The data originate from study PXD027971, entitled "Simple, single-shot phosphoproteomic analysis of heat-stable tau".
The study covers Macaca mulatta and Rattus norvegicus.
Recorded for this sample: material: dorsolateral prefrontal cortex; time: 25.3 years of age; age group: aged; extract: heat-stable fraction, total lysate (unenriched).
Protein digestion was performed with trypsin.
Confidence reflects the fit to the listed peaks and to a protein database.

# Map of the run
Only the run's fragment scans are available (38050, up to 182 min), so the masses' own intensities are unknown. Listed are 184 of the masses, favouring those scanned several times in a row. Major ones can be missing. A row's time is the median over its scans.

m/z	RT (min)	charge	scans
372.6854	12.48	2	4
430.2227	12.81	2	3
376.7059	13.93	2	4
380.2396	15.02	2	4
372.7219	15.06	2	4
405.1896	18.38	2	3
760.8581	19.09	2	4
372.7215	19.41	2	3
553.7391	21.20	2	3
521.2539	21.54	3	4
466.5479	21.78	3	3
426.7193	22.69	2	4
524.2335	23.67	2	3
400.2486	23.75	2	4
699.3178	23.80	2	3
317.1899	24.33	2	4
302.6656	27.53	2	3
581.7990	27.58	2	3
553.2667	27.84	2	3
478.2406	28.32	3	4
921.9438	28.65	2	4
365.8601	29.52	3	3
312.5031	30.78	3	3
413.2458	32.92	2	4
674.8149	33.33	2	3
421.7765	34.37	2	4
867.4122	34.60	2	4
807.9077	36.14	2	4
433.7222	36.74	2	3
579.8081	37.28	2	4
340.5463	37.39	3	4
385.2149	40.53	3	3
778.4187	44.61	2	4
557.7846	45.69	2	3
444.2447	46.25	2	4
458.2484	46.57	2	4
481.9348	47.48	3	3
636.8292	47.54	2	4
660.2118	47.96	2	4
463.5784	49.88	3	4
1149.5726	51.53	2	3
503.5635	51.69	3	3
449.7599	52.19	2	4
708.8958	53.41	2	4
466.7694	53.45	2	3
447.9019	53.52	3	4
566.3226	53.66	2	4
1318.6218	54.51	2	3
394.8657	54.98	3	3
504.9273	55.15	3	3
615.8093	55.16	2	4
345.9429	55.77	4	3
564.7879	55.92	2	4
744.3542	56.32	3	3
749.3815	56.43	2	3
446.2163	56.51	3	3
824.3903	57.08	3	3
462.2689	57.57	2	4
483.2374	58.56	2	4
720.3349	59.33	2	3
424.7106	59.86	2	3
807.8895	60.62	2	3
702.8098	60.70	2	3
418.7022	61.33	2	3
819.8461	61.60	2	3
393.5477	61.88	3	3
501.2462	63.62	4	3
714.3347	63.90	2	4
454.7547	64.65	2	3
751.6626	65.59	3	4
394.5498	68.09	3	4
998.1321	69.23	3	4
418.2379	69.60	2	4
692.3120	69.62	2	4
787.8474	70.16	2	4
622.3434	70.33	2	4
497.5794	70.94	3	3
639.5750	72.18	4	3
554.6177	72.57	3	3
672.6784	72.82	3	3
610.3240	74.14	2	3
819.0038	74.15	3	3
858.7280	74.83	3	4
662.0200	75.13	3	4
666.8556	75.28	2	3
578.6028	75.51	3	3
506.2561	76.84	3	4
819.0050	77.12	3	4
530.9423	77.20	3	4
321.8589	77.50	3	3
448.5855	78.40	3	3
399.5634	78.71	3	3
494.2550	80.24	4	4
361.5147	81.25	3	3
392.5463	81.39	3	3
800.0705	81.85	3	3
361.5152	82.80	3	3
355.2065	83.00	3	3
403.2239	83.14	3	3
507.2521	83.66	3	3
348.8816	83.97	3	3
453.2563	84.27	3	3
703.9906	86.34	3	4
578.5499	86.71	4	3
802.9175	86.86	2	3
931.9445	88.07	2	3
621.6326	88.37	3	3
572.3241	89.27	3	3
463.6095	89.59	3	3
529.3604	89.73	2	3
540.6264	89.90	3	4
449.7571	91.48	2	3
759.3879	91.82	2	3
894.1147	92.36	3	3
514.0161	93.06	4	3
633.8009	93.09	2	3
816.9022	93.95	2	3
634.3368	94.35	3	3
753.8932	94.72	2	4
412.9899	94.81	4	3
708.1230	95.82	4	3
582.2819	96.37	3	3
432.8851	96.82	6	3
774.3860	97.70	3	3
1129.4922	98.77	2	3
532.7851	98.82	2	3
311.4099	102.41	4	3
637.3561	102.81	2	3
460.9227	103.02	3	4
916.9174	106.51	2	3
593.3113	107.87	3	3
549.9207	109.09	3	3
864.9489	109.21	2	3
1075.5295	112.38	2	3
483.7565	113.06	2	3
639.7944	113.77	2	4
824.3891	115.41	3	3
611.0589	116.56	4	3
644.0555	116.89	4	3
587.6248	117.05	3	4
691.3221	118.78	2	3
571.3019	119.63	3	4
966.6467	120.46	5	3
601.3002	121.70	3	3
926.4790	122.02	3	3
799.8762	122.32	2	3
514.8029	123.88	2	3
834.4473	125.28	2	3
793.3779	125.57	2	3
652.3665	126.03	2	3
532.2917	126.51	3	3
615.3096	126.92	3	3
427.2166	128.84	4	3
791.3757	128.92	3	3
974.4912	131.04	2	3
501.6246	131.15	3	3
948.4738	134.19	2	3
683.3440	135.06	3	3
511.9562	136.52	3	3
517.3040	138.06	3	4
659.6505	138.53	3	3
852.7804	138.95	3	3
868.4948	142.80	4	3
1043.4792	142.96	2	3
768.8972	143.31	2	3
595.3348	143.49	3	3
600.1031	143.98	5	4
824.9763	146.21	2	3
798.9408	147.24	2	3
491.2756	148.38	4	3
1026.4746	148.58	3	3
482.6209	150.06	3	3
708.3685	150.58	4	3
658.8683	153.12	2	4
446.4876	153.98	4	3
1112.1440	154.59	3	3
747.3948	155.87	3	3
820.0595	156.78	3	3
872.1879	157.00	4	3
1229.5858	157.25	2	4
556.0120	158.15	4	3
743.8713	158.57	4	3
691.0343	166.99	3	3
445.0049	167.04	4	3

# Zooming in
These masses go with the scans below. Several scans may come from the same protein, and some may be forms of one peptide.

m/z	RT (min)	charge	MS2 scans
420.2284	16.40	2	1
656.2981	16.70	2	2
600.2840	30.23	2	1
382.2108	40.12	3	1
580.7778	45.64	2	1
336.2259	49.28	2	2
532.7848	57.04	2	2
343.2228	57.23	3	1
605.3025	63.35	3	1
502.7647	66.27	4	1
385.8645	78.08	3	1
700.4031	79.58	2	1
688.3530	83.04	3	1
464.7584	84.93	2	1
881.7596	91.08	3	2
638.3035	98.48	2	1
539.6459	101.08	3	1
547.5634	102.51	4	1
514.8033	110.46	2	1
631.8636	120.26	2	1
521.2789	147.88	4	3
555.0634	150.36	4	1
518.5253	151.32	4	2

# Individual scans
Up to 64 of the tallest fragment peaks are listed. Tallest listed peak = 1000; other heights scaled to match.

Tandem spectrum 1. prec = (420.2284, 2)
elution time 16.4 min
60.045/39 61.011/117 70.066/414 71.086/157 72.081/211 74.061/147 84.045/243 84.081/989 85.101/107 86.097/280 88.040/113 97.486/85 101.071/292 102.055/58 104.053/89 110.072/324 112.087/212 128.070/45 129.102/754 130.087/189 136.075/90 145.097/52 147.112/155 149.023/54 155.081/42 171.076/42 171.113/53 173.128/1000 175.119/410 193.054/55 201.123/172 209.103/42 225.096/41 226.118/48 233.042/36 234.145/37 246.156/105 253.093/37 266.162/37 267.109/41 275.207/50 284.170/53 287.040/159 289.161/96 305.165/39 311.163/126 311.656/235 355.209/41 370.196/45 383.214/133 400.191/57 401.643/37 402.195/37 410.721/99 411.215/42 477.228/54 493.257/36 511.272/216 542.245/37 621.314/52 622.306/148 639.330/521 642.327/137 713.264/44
Match: TVQQHAR (very high, 99%)
Protein: Hydroxyacylglutathione hydrolase, mitochondrial (EGK_12355, G7NQT3)
What each peak is: 72.081 immonium V, 74.061 a1+, 84.045 immonium Q-NH3, 101.071 immonium Q, 110.072 immonium H, 112.087 immonium R-NH3, 173.128 a2+, 175.119 y1+, 201.123 b2+, 246.156 y2+, 311.656 y5-NH3++, 383.214 y3+, 511.272 y4+, 622.306 y5-NH3+, 639.330 y5+

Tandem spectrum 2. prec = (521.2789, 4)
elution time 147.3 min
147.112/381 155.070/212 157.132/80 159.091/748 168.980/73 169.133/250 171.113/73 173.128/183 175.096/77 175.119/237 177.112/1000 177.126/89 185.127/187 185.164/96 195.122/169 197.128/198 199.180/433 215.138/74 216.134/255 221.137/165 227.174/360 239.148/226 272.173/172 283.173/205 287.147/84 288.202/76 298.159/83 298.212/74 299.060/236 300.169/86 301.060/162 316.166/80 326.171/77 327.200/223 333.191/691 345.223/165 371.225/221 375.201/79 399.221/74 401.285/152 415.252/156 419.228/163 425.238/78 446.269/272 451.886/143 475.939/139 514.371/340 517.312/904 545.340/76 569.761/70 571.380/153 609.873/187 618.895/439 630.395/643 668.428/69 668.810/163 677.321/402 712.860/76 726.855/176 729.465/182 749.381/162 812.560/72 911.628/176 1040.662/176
Match: SKLEHANKENSDVIALWK (high, 90%)
Protein: CAP-Gly domain containing linker protein 1 (CLIP1, F6T4A4)
What each peak is: 147.112 y1+, 159.091 immonium W, 216.134 b2+, 298.159 b5++, 298.212 int IAL, 316.166 y2-NH3+, 333.191 y2+, 371.225 int KLE, 399.221 int DVIA, 451.886 b12+++, 517.312 y4+, 630.395 y5+, 668.810 b12-NH3++, 677.321 b12++, 726.855 b13++, 729.465 y6+

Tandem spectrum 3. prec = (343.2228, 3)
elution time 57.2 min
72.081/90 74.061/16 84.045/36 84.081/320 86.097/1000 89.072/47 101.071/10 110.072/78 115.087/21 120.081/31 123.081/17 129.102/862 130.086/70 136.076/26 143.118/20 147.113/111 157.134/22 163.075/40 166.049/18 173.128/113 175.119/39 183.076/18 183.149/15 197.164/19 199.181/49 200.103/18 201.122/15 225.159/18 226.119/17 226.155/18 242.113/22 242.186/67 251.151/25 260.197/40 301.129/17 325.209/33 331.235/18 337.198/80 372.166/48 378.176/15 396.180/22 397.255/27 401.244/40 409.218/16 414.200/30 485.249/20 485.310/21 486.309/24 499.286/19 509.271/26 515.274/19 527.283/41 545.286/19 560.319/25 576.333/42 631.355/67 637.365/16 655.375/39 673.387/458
Match: ILKPGSTALK (very high, 99%)
Protein: CAP-Gly domain containing linker protein 1 (CLIP1, F6T4A4)
What each peak is: 74.061 y1++, 84.081 immonium K-NH3, 86.097 immonium L/I, 129.102 y1-H2O+, 130.086 y1-NH3+, 147.113 y1+, 199.181 a2+, 226.155 int KP, 242.113 int PGS, 242.186 y2-H2O+, 251.151 y5-H2O++, 260.197 y2+, 331.235 y3+, 337.198 y7++, 401.244 y8++, 414.200 int PGSTA, 527.283 int PGSTAL, 576.333 y6+, 655.375 y7-H2O+, 673.387 y7+

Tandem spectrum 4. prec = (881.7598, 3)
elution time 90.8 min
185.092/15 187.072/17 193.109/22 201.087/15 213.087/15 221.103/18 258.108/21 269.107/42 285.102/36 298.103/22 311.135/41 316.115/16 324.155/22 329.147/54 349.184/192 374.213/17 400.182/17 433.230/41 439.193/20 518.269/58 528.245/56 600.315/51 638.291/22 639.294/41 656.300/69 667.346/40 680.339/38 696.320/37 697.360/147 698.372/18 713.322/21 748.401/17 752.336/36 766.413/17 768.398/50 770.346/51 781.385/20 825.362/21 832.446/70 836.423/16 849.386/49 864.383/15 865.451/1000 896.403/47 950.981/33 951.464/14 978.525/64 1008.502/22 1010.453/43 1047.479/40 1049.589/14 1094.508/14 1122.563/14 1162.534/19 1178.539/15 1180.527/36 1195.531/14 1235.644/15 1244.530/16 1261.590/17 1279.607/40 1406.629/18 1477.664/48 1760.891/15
Match: EAQAGAGAGGPPESVEGEALPAPPEAQR (very high, 99%)
Protein: Zinc finger and SCAN domain containing 18 (ZSCAN18, F7B3F1)
What each peak is: 187.072 int EG, 201.087 b2+, 258.108 int GEA, 298.103 int EGE-H2O, 311.135 b3-H2O+, 316.115 int EGE, 324.155 int PPE, 329.147 b3+, 349.184 y6++, 374.213 y3+, 400.182 b4+, 433.230 y8++, 439.193 b5-H2O+, 528.245 b6+, 600.315 y5+, 638.291 b8-H2O+, 656.300 b8+, 680.339 y6-NH3+, 697.360 y6+, 713.322 b9+, 752.336 b10-H2O+, 768.398 y7+, 770.346 b10+, 849.386 b11-H2O+, 865.451 y8+, 978.525 y9+, 1049.589 y10+, 1122.563 y24++, 1162.534 b14-H2O+, 1180.527 b14+, 1235.644 y12+, 1261.590 b15-H2O+, 1279.607 b15+

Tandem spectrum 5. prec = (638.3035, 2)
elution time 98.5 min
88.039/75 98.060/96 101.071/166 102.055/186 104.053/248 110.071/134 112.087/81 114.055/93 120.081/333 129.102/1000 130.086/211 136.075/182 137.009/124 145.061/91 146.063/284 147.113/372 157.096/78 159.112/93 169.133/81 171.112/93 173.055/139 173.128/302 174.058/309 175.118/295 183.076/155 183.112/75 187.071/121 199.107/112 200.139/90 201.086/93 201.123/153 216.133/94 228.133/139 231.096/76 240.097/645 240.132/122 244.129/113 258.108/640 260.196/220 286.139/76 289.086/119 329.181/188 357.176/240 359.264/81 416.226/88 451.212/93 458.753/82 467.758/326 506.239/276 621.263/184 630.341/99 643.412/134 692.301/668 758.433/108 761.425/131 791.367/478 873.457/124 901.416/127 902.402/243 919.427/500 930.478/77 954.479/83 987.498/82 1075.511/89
Match: [Acetyl]-MDGGDDGNLVIK (high, 90%)
Protein: NEFA-interacting nuclear protein NIP30 (PSME3IP1, G7NPT8)
What each peak is: 88.039 immonium D, 104.053 immonium M, 129.102 y1-H2O+, 130.086 y1-NH3+, 146.063 a1+, 147.113 y1+, 174.058 b1+, 260.196 y2+, 289.086 b2+, 359.264 y3+, 643.412 y6+, 758.433 y7+, 873.457 y8+, 930.478 y9+, 987.498 y10+

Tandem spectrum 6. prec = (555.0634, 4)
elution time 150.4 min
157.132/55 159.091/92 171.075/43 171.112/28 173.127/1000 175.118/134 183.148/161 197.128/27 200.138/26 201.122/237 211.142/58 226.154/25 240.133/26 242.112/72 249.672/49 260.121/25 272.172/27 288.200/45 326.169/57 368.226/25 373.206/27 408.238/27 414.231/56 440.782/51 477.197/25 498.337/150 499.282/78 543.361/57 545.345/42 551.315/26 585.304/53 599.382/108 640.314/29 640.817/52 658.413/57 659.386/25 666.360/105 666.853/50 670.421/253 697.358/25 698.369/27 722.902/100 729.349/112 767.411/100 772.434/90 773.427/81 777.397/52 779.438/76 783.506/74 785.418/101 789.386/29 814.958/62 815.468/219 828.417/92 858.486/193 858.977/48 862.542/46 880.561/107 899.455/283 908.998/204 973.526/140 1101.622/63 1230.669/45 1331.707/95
Match: SISLTSALLTEKDAELEKLR (low, 50%); alternatively SISITSALLTEKDAELEKLR (low, 50%)
Protein: CAP-Gly domain containing linker protein 1 (CLIP1, F6T4A4)
What each peak is, assuming the first: 173.127 a2+, 175.118 y1+, 200.138 y3-NH3++, 201.122 b2+, 242.112 int TSA-H2O, 260.121 int TSA, 288.200 y2+, 373.206 int LTSA, 545.345 y4+, 551.315 y9++, 658.413 y5+, 666.360 y11++, 722.902 y12++, 773.427 b8+, 779.438 y13++, 814.958 y14++, 858.486 y15++, 908.998 y16++, 973.526 y8+, 1101.622 y9+, 1230.669 y10+, 1331.707 y11+

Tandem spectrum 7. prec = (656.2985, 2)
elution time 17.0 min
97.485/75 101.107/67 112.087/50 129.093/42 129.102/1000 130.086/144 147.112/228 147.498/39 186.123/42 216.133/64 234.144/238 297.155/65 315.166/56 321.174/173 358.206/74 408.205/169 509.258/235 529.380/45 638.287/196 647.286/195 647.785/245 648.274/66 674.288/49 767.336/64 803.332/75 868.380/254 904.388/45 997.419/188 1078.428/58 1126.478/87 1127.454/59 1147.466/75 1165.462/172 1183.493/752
Match: KGEETEETSSSK (very high, 99%)
Protein: Craniofacial development protein 1 (CFDP1, F7G4Q8)
What each peak is: 101.107 a1+, 129.102 y1-H2O+, 130.086 y1-NH3+, 147.112 y1+, 186.123 b2+, 216.133 y2-H2O+, 234.144 y2+, 297.155 b3-H2O+, 315.166 b3+, 321.174 y3+, 408.205 y4+, 509.258 y5+, 638.287 y6+, 647.286 parent-H2O++, 647.785 parent-NH3++, 674.288 b6+, 767.336 y7+, 803.332 b7+, 868.380 y8+, 904.388 b8+, 997.419 y9+, 1078.428 b10+, 1126.478 y10+, 1147.466 b11-H2O+, 1165.462 b11+, 1183.493 y11+

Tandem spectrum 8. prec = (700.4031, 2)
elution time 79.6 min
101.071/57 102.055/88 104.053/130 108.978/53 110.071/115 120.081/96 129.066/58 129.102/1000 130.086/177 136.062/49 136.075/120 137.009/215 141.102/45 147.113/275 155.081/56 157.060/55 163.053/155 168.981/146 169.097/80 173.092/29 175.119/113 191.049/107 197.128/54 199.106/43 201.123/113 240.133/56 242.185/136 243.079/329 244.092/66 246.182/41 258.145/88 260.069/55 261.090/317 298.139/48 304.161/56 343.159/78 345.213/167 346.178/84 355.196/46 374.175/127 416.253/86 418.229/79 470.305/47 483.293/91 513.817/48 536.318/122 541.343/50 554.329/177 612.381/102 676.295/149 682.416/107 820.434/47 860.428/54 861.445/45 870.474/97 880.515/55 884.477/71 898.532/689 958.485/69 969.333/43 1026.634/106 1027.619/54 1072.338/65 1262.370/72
Match: [Acetyl]-SMLKPSGLKAPTK (very high, 99%)
Protein: CAP-Gly domain containing linker protein 1 (CLIP1, F6T4A4)
What each peak is: 102.055 a1+, 104.053 immonium M, 129.102 y1-H2O+, 130.086 y1-NH3+, 147.113 y1+, 240.133 int SGL-H2O, 243.079 b2-H2O+, 258.145 int SGL, 261.090 b2+, 345.213 y3+, 346.178 a3+, 355.196 int PSGL, 374.175 b3+, 416.253 y4+, 483.293 int PSGLK, 513.817 y10++, 554.329 int PSGLKA, 880.515 y9-H2O+, 898.532 y9+, 1026.634 y10+

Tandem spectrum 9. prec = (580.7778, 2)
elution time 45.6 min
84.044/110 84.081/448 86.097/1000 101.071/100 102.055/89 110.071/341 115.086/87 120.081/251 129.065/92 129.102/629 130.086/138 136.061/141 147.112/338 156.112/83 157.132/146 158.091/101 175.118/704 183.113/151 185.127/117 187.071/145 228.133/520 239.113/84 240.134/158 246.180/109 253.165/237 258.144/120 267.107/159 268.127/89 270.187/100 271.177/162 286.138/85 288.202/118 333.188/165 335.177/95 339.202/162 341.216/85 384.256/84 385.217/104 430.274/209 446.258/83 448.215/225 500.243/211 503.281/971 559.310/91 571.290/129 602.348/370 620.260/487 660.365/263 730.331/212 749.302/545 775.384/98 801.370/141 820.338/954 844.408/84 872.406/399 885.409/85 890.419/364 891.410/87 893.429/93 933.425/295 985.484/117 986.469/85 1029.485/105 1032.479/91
Match: AGVLAEGDDASR (high, 90%)
Protein: Pleckstrin and Sec7 domain containing 2 (PSD2, A0A5F7Z8H2)
What each peak is: 84.044 immonium E-H2O, 86.097 immonium L/I, 101.071 a2+, 102.055 immonium E, 129.065 b2+, 158.091 y1-NH3+, 175.118 y1+, 228.133 b3+, 333.188 y3+, 341.216 b4+, 448.215 y4+, 620.260 y6+, 749.302 y7+, 820.338 y8+, 933.425 y9+, 1032.479 y10+
Probable second peptide in the scan: LRDDTEAAIR (2+, m/z 580.31): 288.202 y2+, 385.217 b3+, 430.274 y4+, 500.243 b4+, 660.365 y6+, 730.331 b6+, 801.370 b7+, 872.406 b8+, 890.419 y8+, 985.484 b9+

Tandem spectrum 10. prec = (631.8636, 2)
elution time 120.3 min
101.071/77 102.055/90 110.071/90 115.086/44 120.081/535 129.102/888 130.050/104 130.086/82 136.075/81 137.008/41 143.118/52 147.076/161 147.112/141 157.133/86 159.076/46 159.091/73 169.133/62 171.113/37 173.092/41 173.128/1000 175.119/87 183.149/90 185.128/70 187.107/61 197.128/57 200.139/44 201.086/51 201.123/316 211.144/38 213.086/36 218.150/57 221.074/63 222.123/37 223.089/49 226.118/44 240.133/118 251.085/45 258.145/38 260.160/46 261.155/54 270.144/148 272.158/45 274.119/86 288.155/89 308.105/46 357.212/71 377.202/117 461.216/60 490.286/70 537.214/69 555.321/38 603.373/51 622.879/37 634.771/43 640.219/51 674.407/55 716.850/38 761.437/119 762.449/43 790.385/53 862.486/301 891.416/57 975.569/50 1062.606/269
Match: SISLTSALLTEK (low, 50%); alternatively SISITSALLTEK (low, 50%)
Protein: CAP-Gly domain containing linker protein 1 (CLIP1, F6T4A4)
What each peak is, assuming the first: 102.055 immonium E, 129.102 y1-H2O+, 130.086 y1-NH3+, 147.112 y1+, 157.133 int AL-CO, 159.076 int SA, 173.128 a2+, 185.128 int AL, 201.123 b2+, 258.145 y2-H2O+, 260.160 a3+, 270.144 b3-H2O+, 272.158 int SAL, 288.155 b3+, 377.202 y3+, 490.286 y4+, 603.373 y5+, 674.407 y6+, 761.437 y7+, 862.486 y8+, 975.569 y9+, 1062.606 y10+

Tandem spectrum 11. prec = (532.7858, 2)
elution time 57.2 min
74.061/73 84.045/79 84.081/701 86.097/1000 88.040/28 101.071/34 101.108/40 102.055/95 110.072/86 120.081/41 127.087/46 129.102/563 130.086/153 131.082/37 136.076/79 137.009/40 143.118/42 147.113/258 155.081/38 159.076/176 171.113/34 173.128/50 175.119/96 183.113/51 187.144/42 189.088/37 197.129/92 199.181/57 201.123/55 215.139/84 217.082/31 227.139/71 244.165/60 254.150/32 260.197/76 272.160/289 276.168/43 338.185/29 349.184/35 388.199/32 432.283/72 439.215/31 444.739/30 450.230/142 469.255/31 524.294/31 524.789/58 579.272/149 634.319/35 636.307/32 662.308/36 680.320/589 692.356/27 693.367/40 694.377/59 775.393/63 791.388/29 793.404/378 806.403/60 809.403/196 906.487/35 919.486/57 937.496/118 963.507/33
Match: TGLLTETSSR (high, 90%)
Protein: CAP-Gly domain containing linker protein 1 (CLIP1, F6T4A4)
What each peak is: 74.061 a1+, 84.045 immonium E-H2O, 86.097 immonium L/I, 102.055 immonium E, 131.082 a2+, 143.118 int GL-CO, 159.076 b2+, 171.113 int GL, 175.119 y1+, 187.144 int LT-CO, 189.088 int TS, 197.129 int LT-H2O, 215.139 int LT, 244.165 a3+, 254.150 b3-H2O+, 272.160 b3+, 349.184 y3+, 388.199 y7-H2O++, 444.739 y8-H2O++, 450.230 y4+, 579.272 y5+, 662.308 y6-H2O+, 680.320 y6+, 775.393 y7-H2O+, 793.404 y7+, 906.487 y8+, 963.507 y9+

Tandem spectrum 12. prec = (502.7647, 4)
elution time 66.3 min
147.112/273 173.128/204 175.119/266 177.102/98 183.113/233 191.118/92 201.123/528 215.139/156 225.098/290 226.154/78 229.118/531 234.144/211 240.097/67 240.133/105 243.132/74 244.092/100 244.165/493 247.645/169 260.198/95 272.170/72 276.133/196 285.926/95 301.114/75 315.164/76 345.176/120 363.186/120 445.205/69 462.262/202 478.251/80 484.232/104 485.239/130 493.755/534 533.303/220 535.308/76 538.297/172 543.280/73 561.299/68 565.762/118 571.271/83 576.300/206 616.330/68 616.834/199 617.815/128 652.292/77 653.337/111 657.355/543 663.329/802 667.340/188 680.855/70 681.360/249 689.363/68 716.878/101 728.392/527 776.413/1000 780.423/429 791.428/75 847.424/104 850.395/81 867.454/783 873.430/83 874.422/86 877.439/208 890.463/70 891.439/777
Match: EKTETLASLEDTKQTNAK as its M+1 isotope (low, 55%)
Protein: CAP-Gly domain containing linker protein 1 (CLIP1, F6T4A4), if the peptide is right
What each peak is: 147.112 y1+, 201.123 y2-NH3+, 240.133 b2-H2O+, 315.164 y3-NH3+, 478.251 b9-H2O++, 543.280 y5-H2O+, 561.299 y5+, 571.271 b5-H2O+, 617.815 y11++, 653.337 y12++

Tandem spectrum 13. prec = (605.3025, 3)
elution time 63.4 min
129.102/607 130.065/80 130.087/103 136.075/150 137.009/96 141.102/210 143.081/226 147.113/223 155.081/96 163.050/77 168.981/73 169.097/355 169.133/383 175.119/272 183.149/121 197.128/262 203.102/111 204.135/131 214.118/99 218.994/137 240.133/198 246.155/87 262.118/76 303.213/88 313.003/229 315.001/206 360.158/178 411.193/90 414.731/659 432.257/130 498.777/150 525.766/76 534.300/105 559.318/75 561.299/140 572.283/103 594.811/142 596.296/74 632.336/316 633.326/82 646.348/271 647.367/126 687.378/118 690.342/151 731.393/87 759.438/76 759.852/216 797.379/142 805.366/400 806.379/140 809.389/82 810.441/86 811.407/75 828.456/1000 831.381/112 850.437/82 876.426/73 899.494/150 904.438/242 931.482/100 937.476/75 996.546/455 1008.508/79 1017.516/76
Match: VPVGSQNDLVDEEKER (very high, 99%)
Protein: Thymocyte selection associated (THEMIS, F7FZ66)
What each peak is: 169.133 a2+, 175.119 y1+, 197.128 b2+, 432.257 y3+, 561.299 y4+, 572.283 y15+++, 690.342 y5+, 759.852 y13++, 797.379 b8+, 805.366 y6+, 809.389 y14++, 904.438 y7+, 1017.516 y8+
Probable second peptide in the scan: AAAPAPVAEAVSR (2+, m/z 605.33): 143.081 b2+, 214.118 b3+, 632.336 y6+, 828.456 y8+, 899.494 y9+, 996.546 y10+

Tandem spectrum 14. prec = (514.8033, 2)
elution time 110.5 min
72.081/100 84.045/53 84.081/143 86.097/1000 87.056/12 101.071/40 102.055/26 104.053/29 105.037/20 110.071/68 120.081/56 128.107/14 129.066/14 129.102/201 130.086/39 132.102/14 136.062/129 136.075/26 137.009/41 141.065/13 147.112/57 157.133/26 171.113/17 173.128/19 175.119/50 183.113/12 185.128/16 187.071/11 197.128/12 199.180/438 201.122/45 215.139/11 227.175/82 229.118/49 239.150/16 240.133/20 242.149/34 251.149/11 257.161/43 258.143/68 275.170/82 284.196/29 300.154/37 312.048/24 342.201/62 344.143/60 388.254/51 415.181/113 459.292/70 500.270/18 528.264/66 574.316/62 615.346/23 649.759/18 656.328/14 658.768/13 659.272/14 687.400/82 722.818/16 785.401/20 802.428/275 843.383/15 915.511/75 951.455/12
Match: LLDLDALQK (very high, 99%)
Protein: CAP-Gly domain containing linker protein 1 (CLIP1, F6T4A4)
What each peak is: 84.045 immonium Q-NH3, 84.081 immonium K-NH3, 86.097 immonium L/I, 101.071 immonium Q, 129.102 y1-H2O+, 130.086 y1-NH3+, 147.112 y1+, 157.133 int AL-CO, 185.128 int AL, 187.071 int DA, 199.180 a2+, 201.122 int LD-CO, 227.175 b2+, 229.118 int LD, 242.149 int LQ, 257.161 y2-H2O+, 258.143 y2-NH3+, 275.170 y2+, 300.154 int LDA, 342.201 b3+, 344.143 int DLD, 388.254 y3+, 415.181 int DLDA, 459.292 y4+, 574.316 y5+, 687.400 y6+, 785.401 y7-NH3+, 802.428 y7+, 915.511 y8+

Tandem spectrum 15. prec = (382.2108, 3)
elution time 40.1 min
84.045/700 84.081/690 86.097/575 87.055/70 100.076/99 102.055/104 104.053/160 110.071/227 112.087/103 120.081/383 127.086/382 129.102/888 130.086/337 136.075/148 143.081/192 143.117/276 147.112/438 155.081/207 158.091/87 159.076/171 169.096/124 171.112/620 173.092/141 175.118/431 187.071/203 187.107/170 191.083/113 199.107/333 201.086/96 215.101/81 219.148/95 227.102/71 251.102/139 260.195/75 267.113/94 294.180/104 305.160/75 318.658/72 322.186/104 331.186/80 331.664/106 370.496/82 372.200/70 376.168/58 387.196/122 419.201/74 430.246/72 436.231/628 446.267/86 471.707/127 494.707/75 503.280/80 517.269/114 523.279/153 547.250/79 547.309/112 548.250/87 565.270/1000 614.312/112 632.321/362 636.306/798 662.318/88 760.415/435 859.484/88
Match: VDAVKEENLK (very high, 99%)
Protein: Short coiled-coil protein (Scoc, Q5RJZ6, Rattus norvegicus)
What each peak is: 84.045 immonium E-H2O, 84.081 immonium K-NH3, 86.097 immonium L/I, 87.055 immonium N, 102.055 immonium E, 129.102 y1-H2O+, 130.086 y1-NH3+, 147.112 y1+, 187.107 a2+, 215.101 b2+, 260.195 y2+, 372.200 y6-NH3++, 430.246 y7++, 503.280 y4+, 523.279 y9++, 614.312 y5-H2O+, 632.321 y5+, 760.415 y6+, 859.484 y7+

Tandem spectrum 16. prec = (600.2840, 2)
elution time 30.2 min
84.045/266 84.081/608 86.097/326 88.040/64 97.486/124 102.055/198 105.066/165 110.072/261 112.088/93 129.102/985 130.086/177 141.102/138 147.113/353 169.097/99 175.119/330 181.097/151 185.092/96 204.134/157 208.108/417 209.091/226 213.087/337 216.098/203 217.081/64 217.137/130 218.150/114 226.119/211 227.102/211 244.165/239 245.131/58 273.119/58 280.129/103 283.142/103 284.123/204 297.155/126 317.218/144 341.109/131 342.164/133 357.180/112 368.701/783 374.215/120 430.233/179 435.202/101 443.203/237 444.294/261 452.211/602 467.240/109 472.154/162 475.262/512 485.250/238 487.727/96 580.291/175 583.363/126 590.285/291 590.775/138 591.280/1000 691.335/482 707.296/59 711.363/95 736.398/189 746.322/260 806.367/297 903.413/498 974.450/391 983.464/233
Match: QPAPDTDTGAAR (very high, 99%)
Protein: Zinc finger and SCAN domain containing 18 (ZSCAN18, F7B3F1)
What each peak is: 84.045 immonium Q-NH3, 88.040 immonium D, 112.088 immonium R-NH3, 175.119 y1+, 208.108 b2-H2O+, 209.091 b2-NH3+, 226.119 b2+, 280.129 b3-NH3+, 284.123 int APD, 297.155 b3+, 374.215 y4+, 443.203 y9-H2O++, 452.211 y9++, 475.262 y5+, 487.727 y10++, 590.285 y6+, 591.280 parent-H2O++, 691.335 y7+, 707.296 b7-H2O+, 806.367 y8+, 903.413 y9+, 974.450 y10+

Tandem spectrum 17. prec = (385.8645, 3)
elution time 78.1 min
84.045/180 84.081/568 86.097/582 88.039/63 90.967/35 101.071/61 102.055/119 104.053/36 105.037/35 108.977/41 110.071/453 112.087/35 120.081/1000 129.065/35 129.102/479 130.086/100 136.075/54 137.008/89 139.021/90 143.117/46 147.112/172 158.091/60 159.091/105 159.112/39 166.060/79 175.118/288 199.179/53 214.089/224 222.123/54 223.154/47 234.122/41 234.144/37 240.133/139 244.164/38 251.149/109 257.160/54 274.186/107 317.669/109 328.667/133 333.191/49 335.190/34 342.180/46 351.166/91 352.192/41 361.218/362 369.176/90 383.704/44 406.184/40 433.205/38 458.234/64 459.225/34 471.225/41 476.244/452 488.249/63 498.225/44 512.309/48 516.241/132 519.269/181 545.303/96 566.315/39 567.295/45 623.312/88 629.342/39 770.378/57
Match: QKEFFDSVR (very high, 99%)
Protein: LRR binding FLII interacting protein 1 (LRRFIP1, F7FEW0)
What each peak is: 84.045 immonium E-H2O, 84.081 immonium K-NH3, 88.039 immonium D, 101.071 a1+, 102.055 immonium E, 112.087 immonium R-NH3, 120.081 b2-H2O++, 158.091 y1-NH3+, 175.118 y1+, 240.133 b2-NH3+, 257.160 b2+, 274.186 y2+, 361.218 y3+, 369.176 b3-NH3+, 458.234 y4-H2O+, 476.244 y4+, 516.241 b4-NH3+, 623.312 y5+, 770.378 y6+

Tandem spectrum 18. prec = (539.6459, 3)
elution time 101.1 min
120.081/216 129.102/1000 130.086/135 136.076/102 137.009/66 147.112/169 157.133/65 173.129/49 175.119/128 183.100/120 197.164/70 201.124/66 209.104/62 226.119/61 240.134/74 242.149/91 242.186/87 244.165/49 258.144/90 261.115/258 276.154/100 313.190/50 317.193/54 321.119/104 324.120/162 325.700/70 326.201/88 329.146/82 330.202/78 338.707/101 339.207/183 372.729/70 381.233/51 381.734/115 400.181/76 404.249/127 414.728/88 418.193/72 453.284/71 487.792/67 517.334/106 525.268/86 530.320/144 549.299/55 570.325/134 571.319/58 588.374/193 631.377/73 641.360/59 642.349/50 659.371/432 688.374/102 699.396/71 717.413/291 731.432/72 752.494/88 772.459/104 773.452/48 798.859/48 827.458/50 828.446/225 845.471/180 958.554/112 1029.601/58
Match: KISGTTALQEALKEK (very high, 99%)
Protein: CAP-Gly domain containing linker protein 1 (CLIP1, F6T4A4) (or a close relative)
What each peak is: 129.102 y1-H2O+, 130.086 y1-NH3+, 147.112 y1+, 242.186 b2+, 258.144 y2-H2O+, 276.154 y2+, 329.146 int QEA, 404.249 y3+, 414.728 y7-NH3++, 517.334 y4+, 570.325 b6-H2O+, 588.374 y5+, 631.377 a7+, 641.360 b7-H2O+, 642.349 b7-NH3+, 659.371 b7+, 688.374 y13++, 699.396 y6-H2O+, 717.413 y6+, 772.459 b8+, 827.458 y7-H2O+, 828.446 y7-NH3+, 845.471 y7+, 958.554 y8+, 1029.601 y9+

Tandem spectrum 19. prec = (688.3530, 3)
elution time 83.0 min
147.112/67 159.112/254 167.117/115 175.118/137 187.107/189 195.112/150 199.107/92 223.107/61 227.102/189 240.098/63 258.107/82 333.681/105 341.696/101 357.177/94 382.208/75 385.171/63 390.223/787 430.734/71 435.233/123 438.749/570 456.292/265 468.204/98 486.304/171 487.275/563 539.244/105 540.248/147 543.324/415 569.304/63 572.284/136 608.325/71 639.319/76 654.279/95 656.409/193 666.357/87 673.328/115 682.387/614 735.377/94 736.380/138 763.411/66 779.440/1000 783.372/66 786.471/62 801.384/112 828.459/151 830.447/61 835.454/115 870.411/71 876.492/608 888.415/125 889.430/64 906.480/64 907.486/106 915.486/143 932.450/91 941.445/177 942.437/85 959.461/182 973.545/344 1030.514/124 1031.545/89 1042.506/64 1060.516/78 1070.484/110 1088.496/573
Match: unassigned
Part of the spectrum fits: YSALHTQSAEPPPPEPARI (3+, m/z 687.69): 456.292 y4+, 572.284 b5+, 673.328 b6+, 682.387 y6+, 779.440 y7+, 801.384 b7+, 876.492 y8+, 888.415 b8+, 959.461 b9+, 973.545 y9+, 1088.496 b10+

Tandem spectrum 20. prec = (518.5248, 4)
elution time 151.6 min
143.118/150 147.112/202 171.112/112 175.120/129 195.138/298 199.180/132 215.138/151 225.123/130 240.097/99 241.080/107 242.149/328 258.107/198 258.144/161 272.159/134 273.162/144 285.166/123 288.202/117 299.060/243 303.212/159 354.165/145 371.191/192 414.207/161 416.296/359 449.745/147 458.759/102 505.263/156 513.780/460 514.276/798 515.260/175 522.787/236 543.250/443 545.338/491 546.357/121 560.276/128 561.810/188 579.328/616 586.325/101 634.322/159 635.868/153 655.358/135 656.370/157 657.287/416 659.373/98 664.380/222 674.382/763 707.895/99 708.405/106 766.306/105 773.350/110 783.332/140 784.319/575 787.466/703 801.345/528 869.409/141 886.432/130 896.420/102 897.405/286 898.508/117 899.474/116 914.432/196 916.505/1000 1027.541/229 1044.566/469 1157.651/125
Match: GAREENSGLLQELEELRK (very high, 99%)
Protein: CAP-Gly domain containing linker protein 1 (CLIP1, F6T4A4)
What each peak is: 143.118 int GL-CO, 147.112 y1+, 171.112 int GL, 240.097 int QE-H2O, 242.149 int LQ, 258.107 int QE, 258.144 int SGL, 285.166 b3+, 303.212 y2+, 371.191 int LQE, 414.207 b4+, 416.296 y3+, 458.759 y7++, 513.780 y8-H2O++, 522.787 y8++, 543.250 b5+, 545.338 y4+, 579.328 y9++, 635.868 y10++, 656.370 y5-H2O+, 657.287 b6+, 664.380 y11++, 674.382 y5+, 707.895 y12++, 773.350 a8+, 783.332 b8-H2O+, 784.319 b8-NH3+, 787.466 y6+, 801.345 b8+, 886.432 a9+, 896.420 b9-H2O+, 897.405 b9-NH3+, 899.474 y7-NH3+, 914.432 b9+, 916.505 y7+, 1027.541 y8-NH3+, 1044.566 y8+, 1157.651 y9+

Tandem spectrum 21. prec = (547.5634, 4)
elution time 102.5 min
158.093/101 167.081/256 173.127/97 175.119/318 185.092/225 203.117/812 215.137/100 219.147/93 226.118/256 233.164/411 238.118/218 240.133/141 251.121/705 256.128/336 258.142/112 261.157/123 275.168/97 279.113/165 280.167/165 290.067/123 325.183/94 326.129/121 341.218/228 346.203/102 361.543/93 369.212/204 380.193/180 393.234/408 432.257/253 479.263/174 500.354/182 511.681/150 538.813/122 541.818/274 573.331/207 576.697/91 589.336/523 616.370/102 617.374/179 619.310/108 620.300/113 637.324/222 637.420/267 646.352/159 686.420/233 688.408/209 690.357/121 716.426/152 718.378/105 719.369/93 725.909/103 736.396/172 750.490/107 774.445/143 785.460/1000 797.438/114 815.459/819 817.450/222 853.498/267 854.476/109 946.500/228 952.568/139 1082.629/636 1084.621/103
Match: EKPPANVPSALPSLPAGSGLKR as its M+1 isotope (high, 90%)
Protein: Craniofacial development protein 1 (CFDP1, F7G4Q8)
What each peak is: 158.093 y1-NH3+, 175.119 y1+, 226.118 int PAG, 238.118 int PSA-H2O, 240.133 b2-H2O+, 256.128 int PSA, 258.142 b2+, 361.543 y11+++, 369.212 int PSAL, 380.193 int PPAN, 393.234 y8++, 479.263 int PPANV, 541.818 y11++, 617.374 y6+, 619.310 b6-H2O+, 620.300 b6-NH3+, 637.324 b6+, 688.408 y7+, 718.378 b7-H2O+, 719.369 b7-NH3+, 736.396 b7+, 785.460 y8+, 1082.629 y11+

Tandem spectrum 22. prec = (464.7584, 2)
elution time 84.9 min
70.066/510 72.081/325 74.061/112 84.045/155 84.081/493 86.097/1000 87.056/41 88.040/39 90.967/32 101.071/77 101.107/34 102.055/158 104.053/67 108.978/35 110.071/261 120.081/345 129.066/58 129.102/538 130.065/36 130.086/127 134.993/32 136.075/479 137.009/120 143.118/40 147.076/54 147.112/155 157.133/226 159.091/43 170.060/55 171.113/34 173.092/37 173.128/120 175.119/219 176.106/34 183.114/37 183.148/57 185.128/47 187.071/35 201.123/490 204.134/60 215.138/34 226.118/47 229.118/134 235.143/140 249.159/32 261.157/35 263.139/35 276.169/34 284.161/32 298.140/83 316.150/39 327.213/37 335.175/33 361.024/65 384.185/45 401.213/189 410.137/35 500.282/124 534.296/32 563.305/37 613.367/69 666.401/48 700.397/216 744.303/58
Match: DLSLVPER (moderate, 70%)
Protein: Tubulin-specific chaperone C (TBCC, F7BNI0), if the peptide is right
What each peak is: 70.066 immonium P, 72.081 immonium V, 84.045 immonium E-H2O, 86.097 immonium L/I, 88.040 a1+, 102.055 immonium E, 175.119 y1+, 201.123 a2+, 229.118 b2+, 298.140 b3-H2O+, 316.150 b3+, 384.185 y3-NH3+, 401.213 y3+, 500.282 y4+, 613.367 y5+, 700.397 y6+

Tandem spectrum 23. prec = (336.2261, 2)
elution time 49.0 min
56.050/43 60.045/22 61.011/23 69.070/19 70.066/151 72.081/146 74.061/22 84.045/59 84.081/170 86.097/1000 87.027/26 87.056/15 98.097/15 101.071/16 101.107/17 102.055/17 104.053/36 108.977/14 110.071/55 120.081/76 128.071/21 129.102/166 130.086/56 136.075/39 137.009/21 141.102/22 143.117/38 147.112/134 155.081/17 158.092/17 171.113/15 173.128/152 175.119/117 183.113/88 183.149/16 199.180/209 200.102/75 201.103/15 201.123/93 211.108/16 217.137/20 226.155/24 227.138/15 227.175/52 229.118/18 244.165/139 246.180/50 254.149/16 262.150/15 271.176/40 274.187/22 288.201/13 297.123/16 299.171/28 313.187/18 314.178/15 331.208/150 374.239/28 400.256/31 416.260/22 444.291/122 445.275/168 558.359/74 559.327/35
Match: LLAGAVK (high, 95%)
Protein: NEFA-interacting nuclear protein NIP30 (PSME3IP1, G7NPT8)
What each peak is: 72.081 immonium V, 84.081 immonium K-NH3, 86.097 immonium L/I, 101.107 immonium K, 129.102 y1-H2O+, 130.086 y1-NH3+, 143.117 int AV-CO, 147.112 y1+, 171.113 int AV, 199.180 a2+, 200.102 int AGA, 201.103 int AGA M+1, 227.175 b2+, 246.180 y2+, 299.171 int AGAV, 313.187 int LAGA, 374.239 y4+, 445.275 y5+, 558.359 y6+

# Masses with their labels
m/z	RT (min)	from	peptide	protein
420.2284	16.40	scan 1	TVQQHAR	Hydroxyacylglutathione hydrolase, mitochondrial (G7NQT3)
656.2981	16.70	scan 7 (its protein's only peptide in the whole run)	KGEETEETSSSK	CFDP1 (rests on one peptide)
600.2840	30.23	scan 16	QPAPDTDTGAAR	ZSCAN18
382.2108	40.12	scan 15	VDAVKEENLK	Scoc
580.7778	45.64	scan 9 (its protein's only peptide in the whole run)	AGVLAEGDDASR	PSD2 (rests on one peptide)
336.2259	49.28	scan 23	LLAGAVK	PSME3IP1
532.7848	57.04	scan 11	TGLLTETSSR	CLIP1
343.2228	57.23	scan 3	ILKPGSTALK	CLIP1
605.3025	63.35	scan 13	VPVGSQNDLVDEEKER	THEMIS
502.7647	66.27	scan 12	EKTETLASLEDTKQTNAK as its M+1 isotope (uncertain)	CLIP1, if the peptide is right
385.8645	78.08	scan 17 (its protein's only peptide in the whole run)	QKEFFDSVR	LRRFIP1 (rests on one peptide)
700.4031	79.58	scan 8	[Acetyl]-SMLKPSGLKAPTK	CLIP1
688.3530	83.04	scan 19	unknown	-
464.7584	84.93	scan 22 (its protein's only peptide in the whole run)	DLSLVPER (uncertain)	TBCC, if the peptide is right (rests on one peptide)
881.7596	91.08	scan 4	EAQAGAGAGGPPESVEGEALPAPPEAQR	ZSCAN18
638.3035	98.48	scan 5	[Acetyl]-MDGGDDGNLVIK	PSME3IP1
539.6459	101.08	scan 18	KISGTTALQEALKEK	CLIP1 (or a close relative)
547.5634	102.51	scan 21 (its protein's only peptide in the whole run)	EKPPANVPSALPSLPAGSGLKR as its M+1 isotope	CFDP1 (rests on one peptide)
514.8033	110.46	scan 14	LLDLDALQK	CLIP1
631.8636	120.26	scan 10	SISLTSALLTEK (I or L uncertain)	CLIP1
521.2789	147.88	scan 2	SKLEHANKENSDVIALWK	CLIP1
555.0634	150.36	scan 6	SISLTSALLTEKDAELEKLR (I or L uncertain)	CLIP1
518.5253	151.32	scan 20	GAREENSGLLQELEELRK	CLIP1

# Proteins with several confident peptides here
- Scans 2, 3, 6, 8, 10, 11, 14, 18 and 20: 9 peptides of CAP-Gly domain containing linker protein 1 (CLIP1, F6T4A4). These scans cover residues 2-24, 333-342, 346-360, 607-624, 773-781, 1060-1077 and 1990-2009 of its 2194 residues. 1 of the peptides could also come from a close relative. Scan 12 may belong here too.
- Scans 4 and 16: 2 peptides of Zinc finger and SCAN domain containing 18 (ZSCAN18, F7B3F1). These scans cover residues 369-380 and 577-604 of its 604 residues.
- Scans 5 and 23: 2 peptides of NEFA-interacting nuclear protein NIP30 (PSME3IP1, G7NPT8). These scans cover residues 1-12 and 152-158 of its 254 residues.
- Scans 7 and 21: 2 peptides of Craniofacial development protein 1 (CFDP1, F7G4Q8). These scans cover residues 135-146 and 199-220 of its 347 residues.